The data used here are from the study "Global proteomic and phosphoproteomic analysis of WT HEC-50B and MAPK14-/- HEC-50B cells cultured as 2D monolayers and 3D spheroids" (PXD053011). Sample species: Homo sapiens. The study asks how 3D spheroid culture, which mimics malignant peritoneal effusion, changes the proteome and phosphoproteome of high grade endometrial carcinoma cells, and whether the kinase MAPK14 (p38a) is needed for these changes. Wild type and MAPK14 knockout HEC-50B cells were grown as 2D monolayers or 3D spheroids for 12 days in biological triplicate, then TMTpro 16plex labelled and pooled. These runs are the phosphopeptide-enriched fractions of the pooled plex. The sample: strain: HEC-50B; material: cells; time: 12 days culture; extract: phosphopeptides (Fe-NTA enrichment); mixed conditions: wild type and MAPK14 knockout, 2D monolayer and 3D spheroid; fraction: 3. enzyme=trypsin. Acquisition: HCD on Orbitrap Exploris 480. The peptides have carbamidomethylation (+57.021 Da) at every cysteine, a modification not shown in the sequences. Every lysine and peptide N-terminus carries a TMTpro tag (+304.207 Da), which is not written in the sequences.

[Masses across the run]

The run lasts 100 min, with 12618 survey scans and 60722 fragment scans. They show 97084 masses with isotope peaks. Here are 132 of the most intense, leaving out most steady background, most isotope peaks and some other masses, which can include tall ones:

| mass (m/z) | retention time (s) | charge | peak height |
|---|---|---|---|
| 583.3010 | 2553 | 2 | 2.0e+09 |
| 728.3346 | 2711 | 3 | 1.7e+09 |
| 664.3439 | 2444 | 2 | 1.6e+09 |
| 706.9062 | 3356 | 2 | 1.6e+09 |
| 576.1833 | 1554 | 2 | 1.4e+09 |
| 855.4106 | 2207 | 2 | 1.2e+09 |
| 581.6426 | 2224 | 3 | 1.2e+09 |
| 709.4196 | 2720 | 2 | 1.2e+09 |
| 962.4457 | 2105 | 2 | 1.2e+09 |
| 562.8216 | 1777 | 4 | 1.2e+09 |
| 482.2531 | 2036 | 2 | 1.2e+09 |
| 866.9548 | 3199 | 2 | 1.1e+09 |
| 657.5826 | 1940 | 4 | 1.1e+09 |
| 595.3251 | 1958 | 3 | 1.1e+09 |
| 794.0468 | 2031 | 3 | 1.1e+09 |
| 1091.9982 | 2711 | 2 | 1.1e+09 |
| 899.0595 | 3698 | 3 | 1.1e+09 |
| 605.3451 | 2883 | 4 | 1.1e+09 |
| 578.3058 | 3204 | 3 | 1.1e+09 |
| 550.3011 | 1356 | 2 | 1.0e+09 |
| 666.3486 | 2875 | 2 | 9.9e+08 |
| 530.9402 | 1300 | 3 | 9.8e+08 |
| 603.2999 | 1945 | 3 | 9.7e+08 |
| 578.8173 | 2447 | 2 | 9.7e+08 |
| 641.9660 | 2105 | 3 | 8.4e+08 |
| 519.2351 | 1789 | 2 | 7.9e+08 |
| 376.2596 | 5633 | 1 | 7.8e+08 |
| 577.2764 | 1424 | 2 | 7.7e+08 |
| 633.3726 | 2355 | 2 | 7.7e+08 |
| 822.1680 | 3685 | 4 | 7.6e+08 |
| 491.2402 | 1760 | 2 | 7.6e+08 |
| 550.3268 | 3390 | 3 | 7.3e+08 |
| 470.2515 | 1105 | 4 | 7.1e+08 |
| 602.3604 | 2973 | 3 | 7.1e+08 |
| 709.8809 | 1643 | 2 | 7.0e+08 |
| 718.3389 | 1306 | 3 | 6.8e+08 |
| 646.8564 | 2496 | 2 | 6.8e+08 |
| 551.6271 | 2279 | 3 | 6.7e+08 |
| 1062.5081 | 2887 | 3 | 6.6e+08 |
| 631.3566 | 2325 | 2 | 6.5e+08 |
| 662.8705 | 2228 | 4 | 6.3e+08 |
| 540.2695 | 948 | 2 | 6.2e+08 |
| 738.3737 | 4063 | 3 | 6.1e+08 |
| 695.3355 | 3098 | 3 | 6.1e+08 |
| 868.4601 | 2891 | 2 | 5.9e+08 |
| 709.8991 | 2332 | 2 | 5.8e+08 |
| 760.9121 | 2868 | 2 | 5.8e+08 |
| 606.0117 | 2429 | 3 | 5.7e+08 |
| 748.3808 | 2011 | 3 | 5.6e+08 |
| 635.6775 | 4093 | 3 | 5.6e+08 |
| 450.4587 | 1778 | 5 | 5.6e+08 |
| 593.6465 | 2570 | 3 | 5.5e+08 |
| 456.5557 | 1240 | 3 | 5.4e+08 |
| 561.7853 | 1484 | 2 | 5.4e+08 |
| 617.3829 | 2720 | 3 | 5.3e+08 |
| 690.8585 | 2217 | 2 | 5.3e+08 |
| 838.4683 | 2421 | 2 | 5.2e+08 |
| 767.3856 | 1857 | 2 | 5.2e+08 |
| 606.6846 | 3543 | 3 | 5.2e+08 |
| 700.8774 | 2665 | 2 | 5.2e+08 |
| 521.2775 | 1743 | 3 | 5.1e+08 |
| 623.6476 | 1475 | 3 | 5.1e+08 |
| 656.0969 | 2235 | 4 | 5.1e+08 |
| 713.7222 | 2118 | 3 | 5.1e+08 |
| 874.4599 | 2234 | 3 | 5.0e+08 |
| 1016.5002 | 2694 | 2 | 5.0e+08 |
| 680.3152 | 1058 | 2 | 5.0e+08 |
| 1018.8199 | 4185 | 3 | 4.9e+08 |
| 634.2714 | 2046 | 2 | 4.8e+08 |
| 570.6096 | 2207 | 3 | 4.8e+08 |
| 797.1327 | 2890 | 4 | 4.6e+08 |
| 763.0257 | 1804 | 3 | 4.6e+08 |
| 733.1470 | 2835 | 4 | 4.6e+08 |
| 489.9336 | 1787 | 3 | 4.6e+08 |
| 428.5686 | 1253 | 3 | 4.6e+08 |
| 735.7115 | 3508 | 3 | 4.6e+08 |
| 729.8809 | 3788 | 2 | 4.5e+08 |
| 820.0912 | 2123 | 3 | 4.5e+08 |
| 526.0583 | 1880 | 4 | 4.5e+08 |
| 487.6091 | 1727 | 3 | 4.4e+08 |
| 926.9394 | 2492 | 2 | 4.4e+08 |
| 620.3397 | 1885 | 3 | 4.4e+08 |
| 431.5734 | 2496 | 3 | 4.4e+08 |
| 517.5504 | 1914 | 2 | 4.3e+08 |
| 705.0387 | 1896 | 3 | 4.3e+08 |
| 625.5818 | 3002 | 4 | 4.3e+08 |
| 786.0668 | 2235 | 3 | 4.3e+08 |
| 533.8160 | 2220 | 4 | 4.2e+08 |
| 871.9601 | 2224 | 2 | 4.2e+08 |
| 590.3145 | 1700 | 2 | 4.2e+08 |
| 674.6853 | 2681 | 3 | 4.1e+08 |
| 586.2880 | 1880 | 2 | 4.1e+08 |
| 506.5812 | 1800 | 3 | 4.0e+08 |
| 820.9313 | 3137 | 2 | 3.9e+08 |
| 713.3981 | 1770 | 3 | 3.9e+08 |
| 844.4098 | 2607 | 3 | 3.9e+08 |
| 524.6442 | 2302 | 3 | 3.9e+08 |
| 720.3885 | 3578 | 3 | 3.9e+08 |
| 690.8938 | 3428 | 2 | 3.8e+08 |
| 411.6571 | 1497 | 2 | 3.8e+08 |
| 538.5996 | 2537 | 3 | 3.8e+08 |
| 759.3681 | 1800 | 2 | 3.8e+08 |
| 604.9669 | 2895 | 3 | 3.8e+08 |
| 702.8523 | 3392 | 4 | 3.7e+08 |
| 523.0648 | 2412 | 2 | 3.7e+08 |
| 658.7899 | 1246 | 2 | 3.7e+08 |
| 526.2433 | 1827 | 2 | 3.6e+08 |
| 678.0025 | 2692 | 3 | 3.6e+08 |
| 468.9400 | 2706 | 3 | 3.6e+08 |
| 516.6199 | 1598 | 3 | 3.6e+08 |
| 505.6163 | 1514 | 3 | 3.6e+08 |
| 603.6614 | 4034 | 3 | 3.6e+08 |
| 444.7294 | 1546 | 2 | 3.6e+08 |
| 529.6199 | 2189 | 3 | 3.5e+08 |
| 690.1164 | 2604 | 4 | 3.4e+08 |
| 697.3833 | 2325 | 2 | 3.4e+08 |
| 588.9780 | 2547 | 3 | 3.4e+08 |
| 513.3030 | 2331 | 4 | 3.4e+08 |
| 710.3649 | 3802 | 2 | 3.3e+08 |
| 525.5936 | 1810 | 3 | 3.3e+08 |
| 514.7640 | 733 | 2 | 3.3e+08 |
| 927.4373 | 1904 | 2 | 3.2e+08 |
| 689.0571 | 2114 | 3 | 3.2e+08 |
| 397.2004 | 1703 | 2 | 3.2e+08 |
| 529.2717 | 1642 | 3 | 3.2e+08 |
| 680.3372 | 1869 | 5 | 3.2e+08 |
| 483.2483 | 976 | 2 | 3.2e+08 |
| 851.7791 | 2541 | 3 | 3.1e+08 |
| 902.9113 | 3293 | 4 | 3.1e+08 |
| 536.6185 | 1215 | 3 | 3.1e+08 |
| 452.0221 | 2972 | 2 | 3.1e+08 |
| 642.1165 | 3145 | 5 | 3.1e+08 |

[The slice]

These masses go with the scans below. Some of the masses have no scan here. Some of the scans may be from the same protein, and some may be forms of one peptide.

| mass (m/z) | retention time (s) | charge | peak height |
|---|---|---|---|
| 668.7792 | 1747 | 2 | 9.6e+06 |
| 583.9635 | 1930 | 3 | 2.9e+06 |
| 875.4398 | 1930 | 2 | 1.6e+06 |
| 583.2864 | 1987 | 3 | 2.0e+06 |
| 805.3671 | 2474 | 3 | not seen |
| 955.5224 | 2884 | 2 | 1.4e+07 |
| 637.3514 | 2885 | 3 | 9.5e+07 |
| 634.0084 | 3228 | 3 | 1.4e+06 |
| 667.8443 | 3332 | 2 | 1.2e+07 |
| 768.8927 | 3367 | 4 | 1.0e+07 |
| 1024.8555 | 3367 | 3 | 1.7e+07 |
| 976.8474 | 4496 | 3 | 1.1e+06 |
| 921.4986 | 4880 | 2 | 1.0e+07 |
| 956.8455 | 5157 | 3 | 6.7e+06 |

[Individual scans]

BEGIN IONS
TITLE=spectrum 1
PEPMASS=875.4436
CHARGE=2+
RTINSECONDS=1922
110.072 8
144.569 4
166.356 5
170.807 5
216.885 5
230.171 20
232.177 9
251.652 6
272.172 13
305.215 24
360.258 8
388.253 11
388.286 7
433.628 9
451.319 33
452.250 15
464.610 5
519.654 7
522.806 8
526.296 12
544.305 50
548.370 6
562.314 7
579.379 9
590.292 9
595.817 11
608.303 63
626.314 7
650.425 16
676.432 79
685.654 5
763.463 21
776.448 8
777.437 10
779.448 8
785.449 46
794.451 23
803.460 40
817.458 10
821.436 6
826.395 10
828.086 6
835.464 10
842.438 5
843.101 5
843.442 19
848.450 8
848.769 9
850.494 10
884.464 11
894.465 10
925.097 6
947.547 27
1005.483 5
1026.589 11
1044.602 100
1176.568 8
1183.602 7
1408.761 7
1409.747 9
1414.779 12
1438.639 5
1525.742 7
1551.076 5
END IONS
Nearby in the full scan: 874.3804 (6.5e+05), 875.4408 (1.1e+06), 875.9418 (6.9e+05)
Leading candidate: M[Oxidation]SS[Phospho]PPSSPQK [good] / M[Oxidation]S[Phospho]SPPSSPQK [speculative]
Ion assignments, taking the likeliest candidate: whole tag at 305.215; y1 at 451.319; b1 at 452.250; y7++ at 522.806; y2 at 579.379; b3-H3PO4 at 608.303; y3 at 676.432; y4 at 763.463; precursor-CH4SO++ at 843.442; y5 at 850.494; y6 at 947.547; y7-H2O at 1026.589; y7 at 1044.602

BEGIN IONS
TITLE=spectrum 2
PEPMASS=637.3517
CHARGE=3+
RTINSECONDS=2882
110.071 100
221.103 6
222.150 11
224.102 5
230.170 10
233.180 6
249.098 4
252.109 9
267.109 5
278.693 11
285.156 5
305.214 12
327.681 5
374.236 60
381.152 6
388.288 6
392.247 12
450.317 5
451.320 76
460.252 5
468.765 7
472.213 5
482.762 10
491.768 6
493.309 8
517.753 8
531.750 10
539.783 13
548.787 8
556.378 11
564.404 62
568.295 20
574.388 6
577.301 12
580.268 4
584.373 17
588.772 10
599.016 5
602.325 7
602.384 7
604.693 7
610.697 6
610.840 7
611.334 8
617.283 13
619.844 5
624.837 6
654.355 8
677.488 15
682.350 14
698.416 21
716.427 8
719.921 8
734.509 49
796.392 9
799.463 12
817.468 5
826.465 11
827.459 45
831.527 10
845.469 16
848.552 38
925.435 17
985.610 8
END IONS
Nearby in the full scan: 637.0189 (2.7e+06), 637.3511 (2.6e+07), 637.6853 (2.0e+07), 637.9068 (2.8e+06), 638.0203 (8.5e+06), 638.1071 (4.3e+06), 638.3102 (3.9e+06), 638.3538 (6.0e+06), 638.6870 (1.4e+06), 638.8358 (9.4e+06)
Leading candidate: S[Phospho]PINEHNGLIK [firm]
Ion assignments: imm. H at 110.071; int(EH-H2O) at 249.098; int(HN) at 252.109; int(EH) at 267.109; int(NGL) at 285.156; whole tag at 305.214; int(NEH) at 381.152; y1 at 451.320; b1 at 472.213; b6-H3PO4++ at 482.762; y6++ at 493.309; b6++ at 531.750; b7-H3PO4++ at 539.783; y2 at 564.404; b8-H3PO4++ at 568.295; b3-H3PO4 at 584.373; b7++ at 588.772; precursor-H3PO4+++ at 604.693; b8++ at 617.283; b9-H3PO4++ at 624.837; a3 at 654.355; y3 at 677.488; b3 at 682.350; b4-H3PO4 at 698.416; y10++ at 719.921; y4 at 734.509; b4 at 796.392; b5-H3PO4 at 827.459; y5-NH3 at 831.527; y5 at 848.552; b5 at 925.435; y6 at 985.610

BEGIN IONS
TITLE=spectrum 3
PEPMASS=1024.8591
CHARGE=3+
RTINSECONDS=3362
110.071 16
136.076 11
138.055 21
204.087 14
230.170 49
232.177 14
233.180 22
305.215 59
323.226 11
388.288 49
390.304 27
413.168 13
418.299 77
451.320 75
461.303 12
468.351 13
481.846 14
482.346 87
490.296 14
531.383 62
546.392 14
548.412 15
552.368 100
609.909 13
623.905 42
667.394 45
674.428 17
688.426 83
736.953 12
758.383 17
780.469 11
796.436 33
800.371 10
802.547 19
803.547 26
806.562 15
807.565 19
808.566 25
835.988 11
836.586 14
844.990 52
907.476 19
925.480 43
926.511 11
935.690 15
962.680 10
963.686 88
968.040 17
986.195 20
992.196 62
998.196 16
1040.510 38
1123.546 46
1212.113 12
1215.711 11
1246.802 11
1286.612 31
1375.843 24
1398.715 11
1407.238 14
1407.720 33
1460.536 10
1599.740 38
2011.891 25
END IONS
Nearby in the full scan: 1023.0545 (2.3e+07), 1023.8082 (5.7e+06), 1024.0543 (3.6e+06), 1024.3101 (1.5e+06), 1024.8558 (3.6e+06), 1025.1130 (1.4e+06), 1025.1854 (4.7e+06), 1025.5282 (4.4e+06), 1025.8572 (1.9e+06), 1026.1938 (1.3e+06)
Leading candidate: LLKPGEEPSEYT[Phospho]DEEDTK [firm]
Ion assignments: imm. Y at 136.076; whole tag at 305.215; a1 at 390.304; int(PGEE) at 413.168; b1 at 418.299; y1 at 451.320; b3++ at 482.346; b2 at 531.383; int(LK) at 546.392; y2 at 552.368; b6++ at 623.905; y3 at 667.394; b7++ at 688.426; b8++ at 736.953; b9++ at 780.469; y4 at 796.436; y11-H3PO4++ at 800.371; b10-H2O++ at 835.988; b10++ at 844.990; y5-H2O at 907.476; y5 at 925.480; a3 at 935.690; b3 at 963.686; b12-H3PO4++ at 968.040; precursor-H3PO4+++ at 992.196; y6 at 1040.510; y7-H3PO4 at 1123.546; b16-H3PO4++ at 1212.113; b6 at 1246.802; y8-H3PO4 at 1286.612; b7 at 1375.843; y11-H3PO4 at 1599.740; y15-H3PO4 at 2011.891

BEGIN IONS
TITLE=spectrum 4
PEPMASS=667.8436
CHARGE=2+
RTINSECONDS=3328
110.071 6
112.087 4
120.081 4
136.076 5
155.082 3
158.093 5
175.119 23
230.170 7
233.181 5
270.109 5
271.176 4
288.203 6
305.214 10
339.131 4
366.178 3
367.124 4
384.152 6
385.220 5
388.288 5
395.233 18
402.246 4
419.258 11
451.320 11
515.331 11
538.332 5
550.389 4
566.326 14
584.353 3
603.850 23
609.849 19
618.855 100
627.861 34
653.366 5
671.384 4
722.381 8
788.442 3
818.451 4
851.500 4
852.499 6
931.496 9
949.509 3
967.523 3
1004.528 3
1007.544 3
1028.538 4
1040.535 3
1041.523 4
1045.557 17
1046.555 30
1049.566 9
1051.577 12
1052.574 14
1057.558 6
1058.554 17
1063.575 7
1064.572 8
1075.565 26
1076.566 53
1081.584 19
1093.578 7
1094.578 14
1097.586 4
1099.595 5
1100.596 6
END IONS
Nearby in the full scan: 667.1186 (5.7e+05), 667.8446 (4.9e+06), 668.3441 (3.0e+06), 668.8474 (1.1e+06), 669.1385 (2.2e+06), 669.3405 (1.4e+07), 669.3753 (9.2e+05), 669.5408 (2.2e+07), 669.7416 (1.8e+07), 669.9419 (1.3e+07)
Leading candidate: NFSS[Phospho]LNLR [good]
Ion assignments: imm. R-NH3 at 112.087; imm. F at 120.081; y1-NH3 at 158.093; y1 at 175.119; y2-NH3 at 271.176; y2 at 288.203; whole tag at 305.214; y3-NH3 at 385.220; y3 at 402.246; b1 at 419.258; y4 at 515.331; a2 at 538.332; b2 at 566.326; y5-H3PO4 at 584.353; precursor-H3PO4++ at 618.855; y6-H3PO4 at 671.384; b4-H3PO4 at 722.381; y7-H3PO4 at 818.451; b6-H3PO4 at 949.509

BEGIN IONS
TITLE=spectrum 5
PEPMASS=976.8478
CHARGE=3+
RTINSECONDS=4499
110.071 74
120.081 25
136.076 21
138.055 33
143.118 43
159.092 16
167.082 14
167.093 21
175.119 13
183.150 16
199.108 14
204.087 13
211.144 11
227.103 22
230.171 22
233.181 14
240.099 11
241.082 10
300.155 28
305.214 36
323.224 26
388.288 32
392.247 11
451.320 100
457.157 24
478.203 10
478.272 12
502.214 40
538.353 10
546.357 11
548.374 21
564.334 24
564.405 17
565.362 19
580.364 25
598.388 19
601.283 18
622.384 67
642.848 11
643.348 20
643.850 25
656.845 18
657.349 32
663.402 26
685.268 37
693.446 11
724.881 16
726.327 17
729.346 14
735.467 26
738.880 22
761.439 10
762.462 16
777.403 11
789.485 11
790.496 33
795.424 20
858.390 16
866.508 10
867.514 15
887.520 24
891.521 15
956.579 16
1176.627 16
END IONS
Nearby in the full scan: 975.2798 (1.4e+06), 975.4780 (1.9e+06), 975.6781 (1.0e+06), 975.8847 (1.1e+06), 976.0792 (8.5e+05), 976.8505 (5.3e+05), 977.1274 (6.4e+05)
Leading candidate: QIIEDQSGHY[Phospho]IWVPSPEKL at M+1 [speculative] / QIIEDQSGHYIWVPS[Phospho]PEKL at M+1 [speculative]
Ion assignments, taking the likeliest candidate: imm. H at 110.071; imm. Y at 136.076; imm. W at 159.092; whole tag at 305.214; b2 at 546.357; y2 at 564.405; b9++ at 656.845; b9++ isotope at 657.349; y3 at 693.446; y4 at 790.496; y6-H2O at 956.579

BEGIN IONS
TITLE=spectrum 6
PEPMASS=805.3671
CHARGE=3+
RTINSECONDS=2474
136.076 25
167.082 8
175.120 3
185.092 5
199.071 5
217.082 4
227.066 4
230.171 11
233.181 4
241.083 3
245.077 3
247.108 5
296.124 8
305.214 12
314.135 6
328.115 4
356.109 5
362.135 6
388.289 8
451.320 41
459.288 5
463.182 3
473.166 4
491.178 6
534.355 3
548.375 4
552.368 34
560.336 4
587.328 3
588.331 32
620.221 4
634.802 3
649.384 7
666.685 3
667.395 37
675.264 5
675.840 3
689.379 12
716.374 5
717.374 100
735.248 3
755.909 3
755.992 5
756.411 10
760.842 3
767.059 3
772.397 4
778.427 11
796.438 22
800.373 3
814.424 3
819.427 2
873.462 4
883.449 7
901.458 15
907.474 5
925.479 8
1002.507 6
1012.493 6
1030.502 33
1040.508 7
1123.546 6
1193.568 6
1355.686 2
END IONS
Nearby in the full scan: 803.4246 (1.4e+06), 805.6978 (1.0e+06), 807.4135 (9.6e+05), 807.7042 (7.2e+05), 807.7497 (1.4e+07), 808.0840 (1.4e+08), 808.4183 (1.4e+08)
Against scan 3, the neutral mass is about 658.48 Da lighter. The peaks in common include that scan's y1, y2, y3, y4, y5 and y6. Shifted by that mass: that scan's b6 to 588.331 (b3 here), b7 to 717.374 (b4 here).
Leading candidate: PGEEPSEYT[Phospho]DEEDTK [firm]
Ion assignments: imm. Y at 136.076; int(PS-H2O) at 167.082; int(PS) at 185.092; int(SE-H2O) at 199.071; int(SE) at 217.082; int(DE-H2O) at 227.066; int(DE) at 245.077; int(EPS-H2O) at 296.124; whole tag at 305.214; int(EPS) at 314.135; y1 at 451.320; b2 at 459.288; y2-H2O at 534.355; y2 at 552.368; a3 at 560.336; b3 at 588.331; y3-H2O at 649.384; y3 at 667.395; a4 at 689.379; b4 at 717.374; y4-H2O at 778.427; y4 at 796.438; y11-H3PO4++ at 800.373; b5 at 814.424; a6 at 873.462; b6-H2O at 883.449; b6 at 901.458; y5-H2O at 907.474; y5 at 925.479; a7 at 1002.507; b7-H2O at 1012.493; b7 at 1030.502; y6 at 1040.508; y7-H3PO4 at 1123.546; b8 at 1193.568

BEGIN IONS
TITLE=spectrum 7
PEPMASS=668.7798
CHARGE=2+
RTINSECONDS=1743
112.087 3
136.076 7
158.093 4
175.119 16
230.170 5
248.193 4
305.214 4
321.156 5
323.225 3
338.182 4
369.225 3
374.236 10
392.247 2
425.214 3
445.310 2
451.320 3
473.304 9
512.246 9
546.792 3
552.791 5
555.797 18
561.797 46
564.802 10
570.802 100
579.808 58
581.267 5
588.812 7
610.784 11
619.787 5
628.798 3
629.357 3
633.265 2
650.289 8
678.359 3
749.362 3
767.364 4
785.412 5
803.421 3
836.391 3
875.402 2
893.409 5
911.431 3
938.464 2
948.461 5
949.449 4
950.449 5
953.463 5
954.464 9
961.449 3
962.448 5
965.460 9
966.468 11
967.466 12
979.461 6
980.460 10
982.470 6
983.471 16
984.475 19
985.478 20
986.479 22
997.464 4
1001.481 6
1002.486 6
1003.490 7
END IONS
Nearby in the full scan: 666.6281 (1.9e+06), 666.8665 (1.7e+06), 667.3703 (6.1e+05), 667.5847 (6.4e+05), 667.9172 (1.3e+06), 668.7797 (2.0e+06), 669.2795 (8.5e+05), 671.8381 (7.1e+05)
Leading candidate: S[Phospho]VSS[Phospho]SSYR [fair] / SVS[Phospho]S[Phospho]SSYR [speculative] / S[Phospho]VS[Phospho]SSSYR [speculative]
Ion assignments, taking the likeliest candidate: imm. R-NH3 at 112.087; imm. Y at 136.076; y1-NH3 at 158.093; y1 at 175.119; whole tag at 305.214; y2-NH3 at 321.156; y2 at 338.182; y3 at 425.214; b2-H3PO4 at 473.304; y4 at 512.246; y5-H3PO4 at 581.267; precursor-H3PO4++ at 619.787; y7-H3PO4 at 767.364

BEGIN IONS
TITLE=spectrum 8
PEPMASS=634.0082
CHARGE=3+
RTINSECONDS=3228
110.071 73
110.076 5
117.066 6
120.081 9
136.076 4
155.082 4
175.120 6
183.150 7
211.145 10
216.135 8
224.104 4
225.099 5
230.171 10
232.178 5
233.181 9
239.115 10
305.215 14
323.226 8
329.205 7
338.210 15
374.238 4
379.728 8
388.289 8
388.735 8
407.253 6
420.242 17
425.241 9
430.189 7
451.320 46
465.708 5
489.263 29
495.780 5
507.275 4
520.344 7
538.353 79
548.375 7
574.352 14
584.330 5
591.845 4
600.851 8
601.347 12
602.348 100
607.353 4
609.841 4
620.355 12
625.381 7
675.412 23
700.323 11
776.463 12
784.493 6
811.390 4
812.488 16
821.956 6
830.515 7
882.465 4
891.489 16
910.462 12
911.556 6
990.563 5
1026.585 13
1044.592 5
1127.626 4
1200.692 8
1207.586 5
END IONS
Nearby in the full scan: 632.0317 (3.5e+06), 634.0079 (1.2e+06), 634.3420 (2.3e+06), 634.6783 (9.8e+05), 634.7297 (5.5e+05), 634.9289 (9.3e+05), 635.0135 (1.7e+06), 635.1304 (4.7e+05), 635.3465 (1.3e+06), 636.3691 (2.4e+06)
Leading candidate: DS[Phospho]LPLVDTHSK [firm]
Ion assignments: imm. H at 110.071; int(LP-CO) at 183.150; int(LP) at 211.145; int(HS) at 225.099; int(TH) at 239.115; whole tag at 305.215; y3-H2O++ at 329.205; y3++ at 338.210; y4-H2O++ at 379.728; y4++ at 388.735; b1 at 420.242; int(PLVD) at 425.241; y1 at 451.320; b2-H3PO4 at 489.263; y6++ at 495.780; y2-H2O at 520.344; y2 at 538.353; y8-H2O++ at 591.845; y8++ at 600.851; precursor-H3PO4+++ at 601.347; b3-H3PO4 at 602.348; y3 at 675.412; b3 at 700.323; y4 at 776.463; b5-H3PO4 at 812.488; a5 at 882.465; y5 at 891.489; b5 at 910.462; b6-H3PO4 at 911.556; y6 at 990.563; b7-H3PO4 at 1026.585; b8-H3PO4 at 1127.626; y8 at 1200.692; b8-H2O at 1207.586

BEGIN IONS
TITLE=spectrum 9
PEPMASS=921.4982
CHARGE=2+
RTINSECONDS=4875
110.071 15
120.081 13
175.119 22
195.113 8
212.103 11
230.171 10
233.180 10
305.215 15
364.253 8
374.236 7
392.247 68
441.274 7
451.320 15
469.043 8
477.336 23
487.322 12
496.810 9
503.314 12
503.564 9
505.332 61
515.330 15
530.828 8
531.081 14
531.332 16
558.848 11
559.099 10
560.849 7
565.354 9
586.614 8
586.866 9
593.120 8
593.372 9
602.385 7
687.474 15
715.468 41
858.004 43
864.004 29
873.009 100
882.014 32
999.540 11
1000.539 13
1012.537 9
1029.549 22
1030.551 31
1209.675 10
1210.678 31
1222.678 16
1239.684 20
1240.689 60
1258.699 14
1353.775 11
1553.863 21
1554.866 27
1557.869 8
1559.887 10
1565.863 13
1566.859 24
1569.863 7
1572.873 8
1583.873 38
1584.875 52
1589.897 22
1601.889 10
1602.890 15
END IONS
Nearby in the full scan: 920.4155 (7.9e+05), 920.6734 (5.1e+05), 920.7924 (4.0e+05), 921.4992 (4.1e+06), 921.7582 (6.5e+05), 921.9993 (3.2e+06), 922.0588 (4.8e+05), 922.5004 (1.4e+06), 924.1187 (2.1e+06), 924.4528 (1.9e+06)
Leading candidate: SLPLPNFSS[Phospho]LNLR [tentative] / SLPLPNFS[Phospho]SLNLR [speculative]
Ion assignments, taking the likeliest candidate: imm. F at 120.081; y1 at 175.119; whole tag at 305.215; a1 at 364.253; b1 at 392.247; a2 at 477.336; b2-H2O at 487.322; b2 at 505.332; y4 at 515.330; b3 at 602.385; a4 at 687.474; b4 at 715.468; y9-H3PO4 at 1029.549; y11-H3PO4 at 1239.684

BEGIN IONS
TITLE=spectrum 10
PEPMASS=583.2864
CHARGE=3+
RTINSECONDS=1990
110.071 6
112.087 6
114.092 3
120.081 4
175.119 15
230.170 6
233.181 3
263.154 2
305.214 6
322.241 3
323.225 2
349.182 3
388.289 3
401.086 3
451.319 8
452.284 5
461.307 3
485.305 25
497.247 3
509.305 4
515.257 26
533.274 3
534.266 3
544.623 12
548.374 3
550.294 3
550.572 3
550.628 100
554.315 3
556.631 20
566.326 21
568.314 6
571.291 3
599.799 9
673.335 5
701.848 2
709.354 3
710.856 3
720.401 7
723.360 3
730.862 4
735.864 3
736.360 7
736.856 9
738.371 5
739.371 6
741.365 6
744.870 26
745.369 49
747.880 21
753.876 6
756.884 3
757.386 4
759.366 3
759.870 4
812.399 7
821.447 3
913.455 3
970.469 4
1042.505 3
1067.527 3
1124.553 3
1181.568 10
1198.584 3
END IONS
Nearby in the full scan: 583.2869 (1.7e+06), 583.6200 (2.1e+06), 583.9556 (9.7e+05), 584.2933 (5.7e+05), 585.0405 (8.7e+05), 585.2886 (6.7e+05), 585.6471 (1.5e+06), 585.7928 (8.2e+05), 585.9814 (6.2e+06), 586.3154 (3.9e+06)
Leading candidate: FGGPGTASRPS[Phospho]SSR [fair] / FGGPGTASRPSSS[Phospho]R [speculative] / FGGPGTAS[Phospho]RPSSSR [speculative] / FGGPGTASRPSS[Phospho]SR [speculative]
Ion assignments, taking the likeliest candidate: imm. R-NH3 at 112.087; imm. F at 120.081; y1 at 175.119; whole tag at 305.214; y3 at 349.182; b1 at 452.284; b2 at 509.305; y5-H3PO4 at 515.257; precursor-H3PO4+++ at 550.628; b3 at 566.326; b9++ at 568.314; y12-H3PO4++ at 571.291; y13-H3PO4++ at 599.799; b5 at 720.401; b6 at 821.447; y13-H3PO4 at 1198.584

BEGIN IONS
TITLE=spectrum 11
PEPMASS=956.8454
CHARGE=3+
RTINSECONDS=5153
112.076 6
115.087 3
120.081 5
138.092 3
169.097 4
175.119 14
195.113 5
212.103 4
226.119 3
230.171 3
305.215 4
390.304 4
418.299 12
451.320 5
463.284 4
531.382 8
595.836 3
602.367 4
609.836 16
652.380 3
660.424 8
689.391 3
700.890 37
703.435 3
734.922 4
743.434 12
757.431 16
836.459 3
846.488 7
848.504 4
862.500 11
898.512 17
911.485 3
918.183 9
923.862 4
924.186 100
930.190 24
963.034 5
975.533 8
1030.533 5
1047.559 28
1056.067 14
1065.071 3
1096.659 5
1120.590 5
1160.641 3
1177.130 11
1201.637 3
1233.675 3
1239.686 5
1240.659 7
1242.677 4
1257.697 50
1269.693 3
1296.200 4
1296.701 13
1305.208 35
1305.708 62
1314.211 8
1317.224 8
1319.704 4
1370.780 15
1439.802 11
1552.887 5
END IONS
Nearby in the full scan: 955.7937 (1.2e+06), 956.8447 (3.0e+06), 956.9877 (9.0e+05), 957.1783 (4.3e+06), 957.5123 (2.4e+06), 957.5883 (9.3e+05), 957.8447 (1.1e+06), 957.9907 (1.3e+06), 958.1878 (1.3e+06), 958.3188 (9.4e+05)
Leading candidate: LLEGEESRIS[Phospho]LPLPNFSSLNLR [firm]
Ion assignments: imm. F at 120.081; y1 at 175.119; int(PN) at 212.103; whole tag at 305.215; a1 at 390.304; b1 at 418.299; b2 at 531.382; y5 at 602.367; b8++ at 609.836; b3 at 660.424; y6 at 689.391; b10-H3PO4++ at 700.890; b11-H3PO4++ at 757.431; y7 at 836.459; b5 at 846.488; b13-H3PO4++ at 862.500; y16-H3PO4++ at 898.512; b13++ at 911.485; precursor-H3PO4+++ at 924.186; y17-H3PO4++ at 963.034; b6 at 975.533; y9-NH3 at 1030.533; y9 at 1047.559; y19-H3PO4++ at 1056.067; y20-H3PO4++ at 1120.590; y10 at 1160.641; y21-H3PO4++ at 1177.130; b8-NH3 at 1201.637; y11-H2O at 1239.686; y11-NH3 at 1240.659; y11 at 1257.697; y12 at 1370.780; y13-H3PO4 at 1439.802; y14-H3PO4 at 1552.887

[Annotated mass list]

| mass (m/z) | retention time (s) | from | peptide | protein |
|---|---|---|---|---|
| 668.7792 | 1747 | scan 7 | S[Phospho]VSS[Phospho]SSYR (site uncertain) | VIM |
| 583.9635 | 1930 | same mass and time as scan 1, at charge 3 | M[Oxidation]SS[Phospho]PPSSPQK (site uncertain) | FNDC3A |
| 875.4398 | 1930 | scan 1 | M[Oxidation]SS[Phospho]PPSSPQK (site uncertain) | FNDC3A |
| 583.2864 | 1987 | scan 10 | FGGPGTASRPS[Phospho]SSR (site uncertain) | VIM |
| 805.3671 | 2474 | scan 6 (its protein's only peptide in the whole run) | PGEEPSEYT[Phospho]DEEDTK | PGRMC2 (rests on one peptide) |
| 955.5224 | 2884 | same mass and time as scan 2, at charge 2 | S[Phospho]PINEHNGLIK | FNDC3A |
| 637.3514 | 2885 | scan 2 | S[Phospho]PINEHNGLIK | FNDC3A |
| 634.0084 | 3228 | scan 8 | DS[Phospho]LPLVDTHSK | VIM |
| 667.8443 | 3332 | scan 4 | NFSS[Phospho]LNLR | VIM |
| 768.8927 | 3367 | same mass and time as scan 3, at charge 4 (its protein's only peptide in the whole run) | LLKPGEEPSEYT[Phospho]DEEDTK | PGRMC2 (rests on one peptide) |
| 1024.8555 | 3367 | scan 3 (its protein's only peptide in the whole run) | LLKPGEEPSEYT[Phospho]DEEDTK | PGRMC2 (rests on one peptide) |
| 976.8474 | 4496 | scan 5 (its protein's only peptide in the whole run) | QIIEDQSGHY[Phospho]IWVPSPEKL at M+1 (only a guess) | DLG3 (or a close relative), if the peptide is right (rests on one peptide) |
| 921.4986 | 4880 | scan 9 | SLPLPNFSS[Phospho]LNLR (site uncertain) | VIM |
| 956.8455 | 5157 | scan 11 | LLEGEESRIS[Phospho]LPLPNFSSLNLR | VIM |

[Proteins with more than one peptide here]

- Scans 1 and 2: 2 peptides of Fibronectin type-III domain-containing protein 3A (FNDC3A, Q9Y2H6). These scans cover residues 201-210 and 213-223 of its 1198 residues.
- Scans 3 and 6: 2 peptides of Membrane-associated progesterone receptor component 2 (PGRMC2, O15173). These scans cover residues 200-217 of its 223 residues.
- Scans 4, 7, 8, 9, 10 and 11: 6 peptides of Vimentin (VIM, P08670). These scans cover residues 5-12, 15-28, 403-424 and 429-439 of its 466 residues.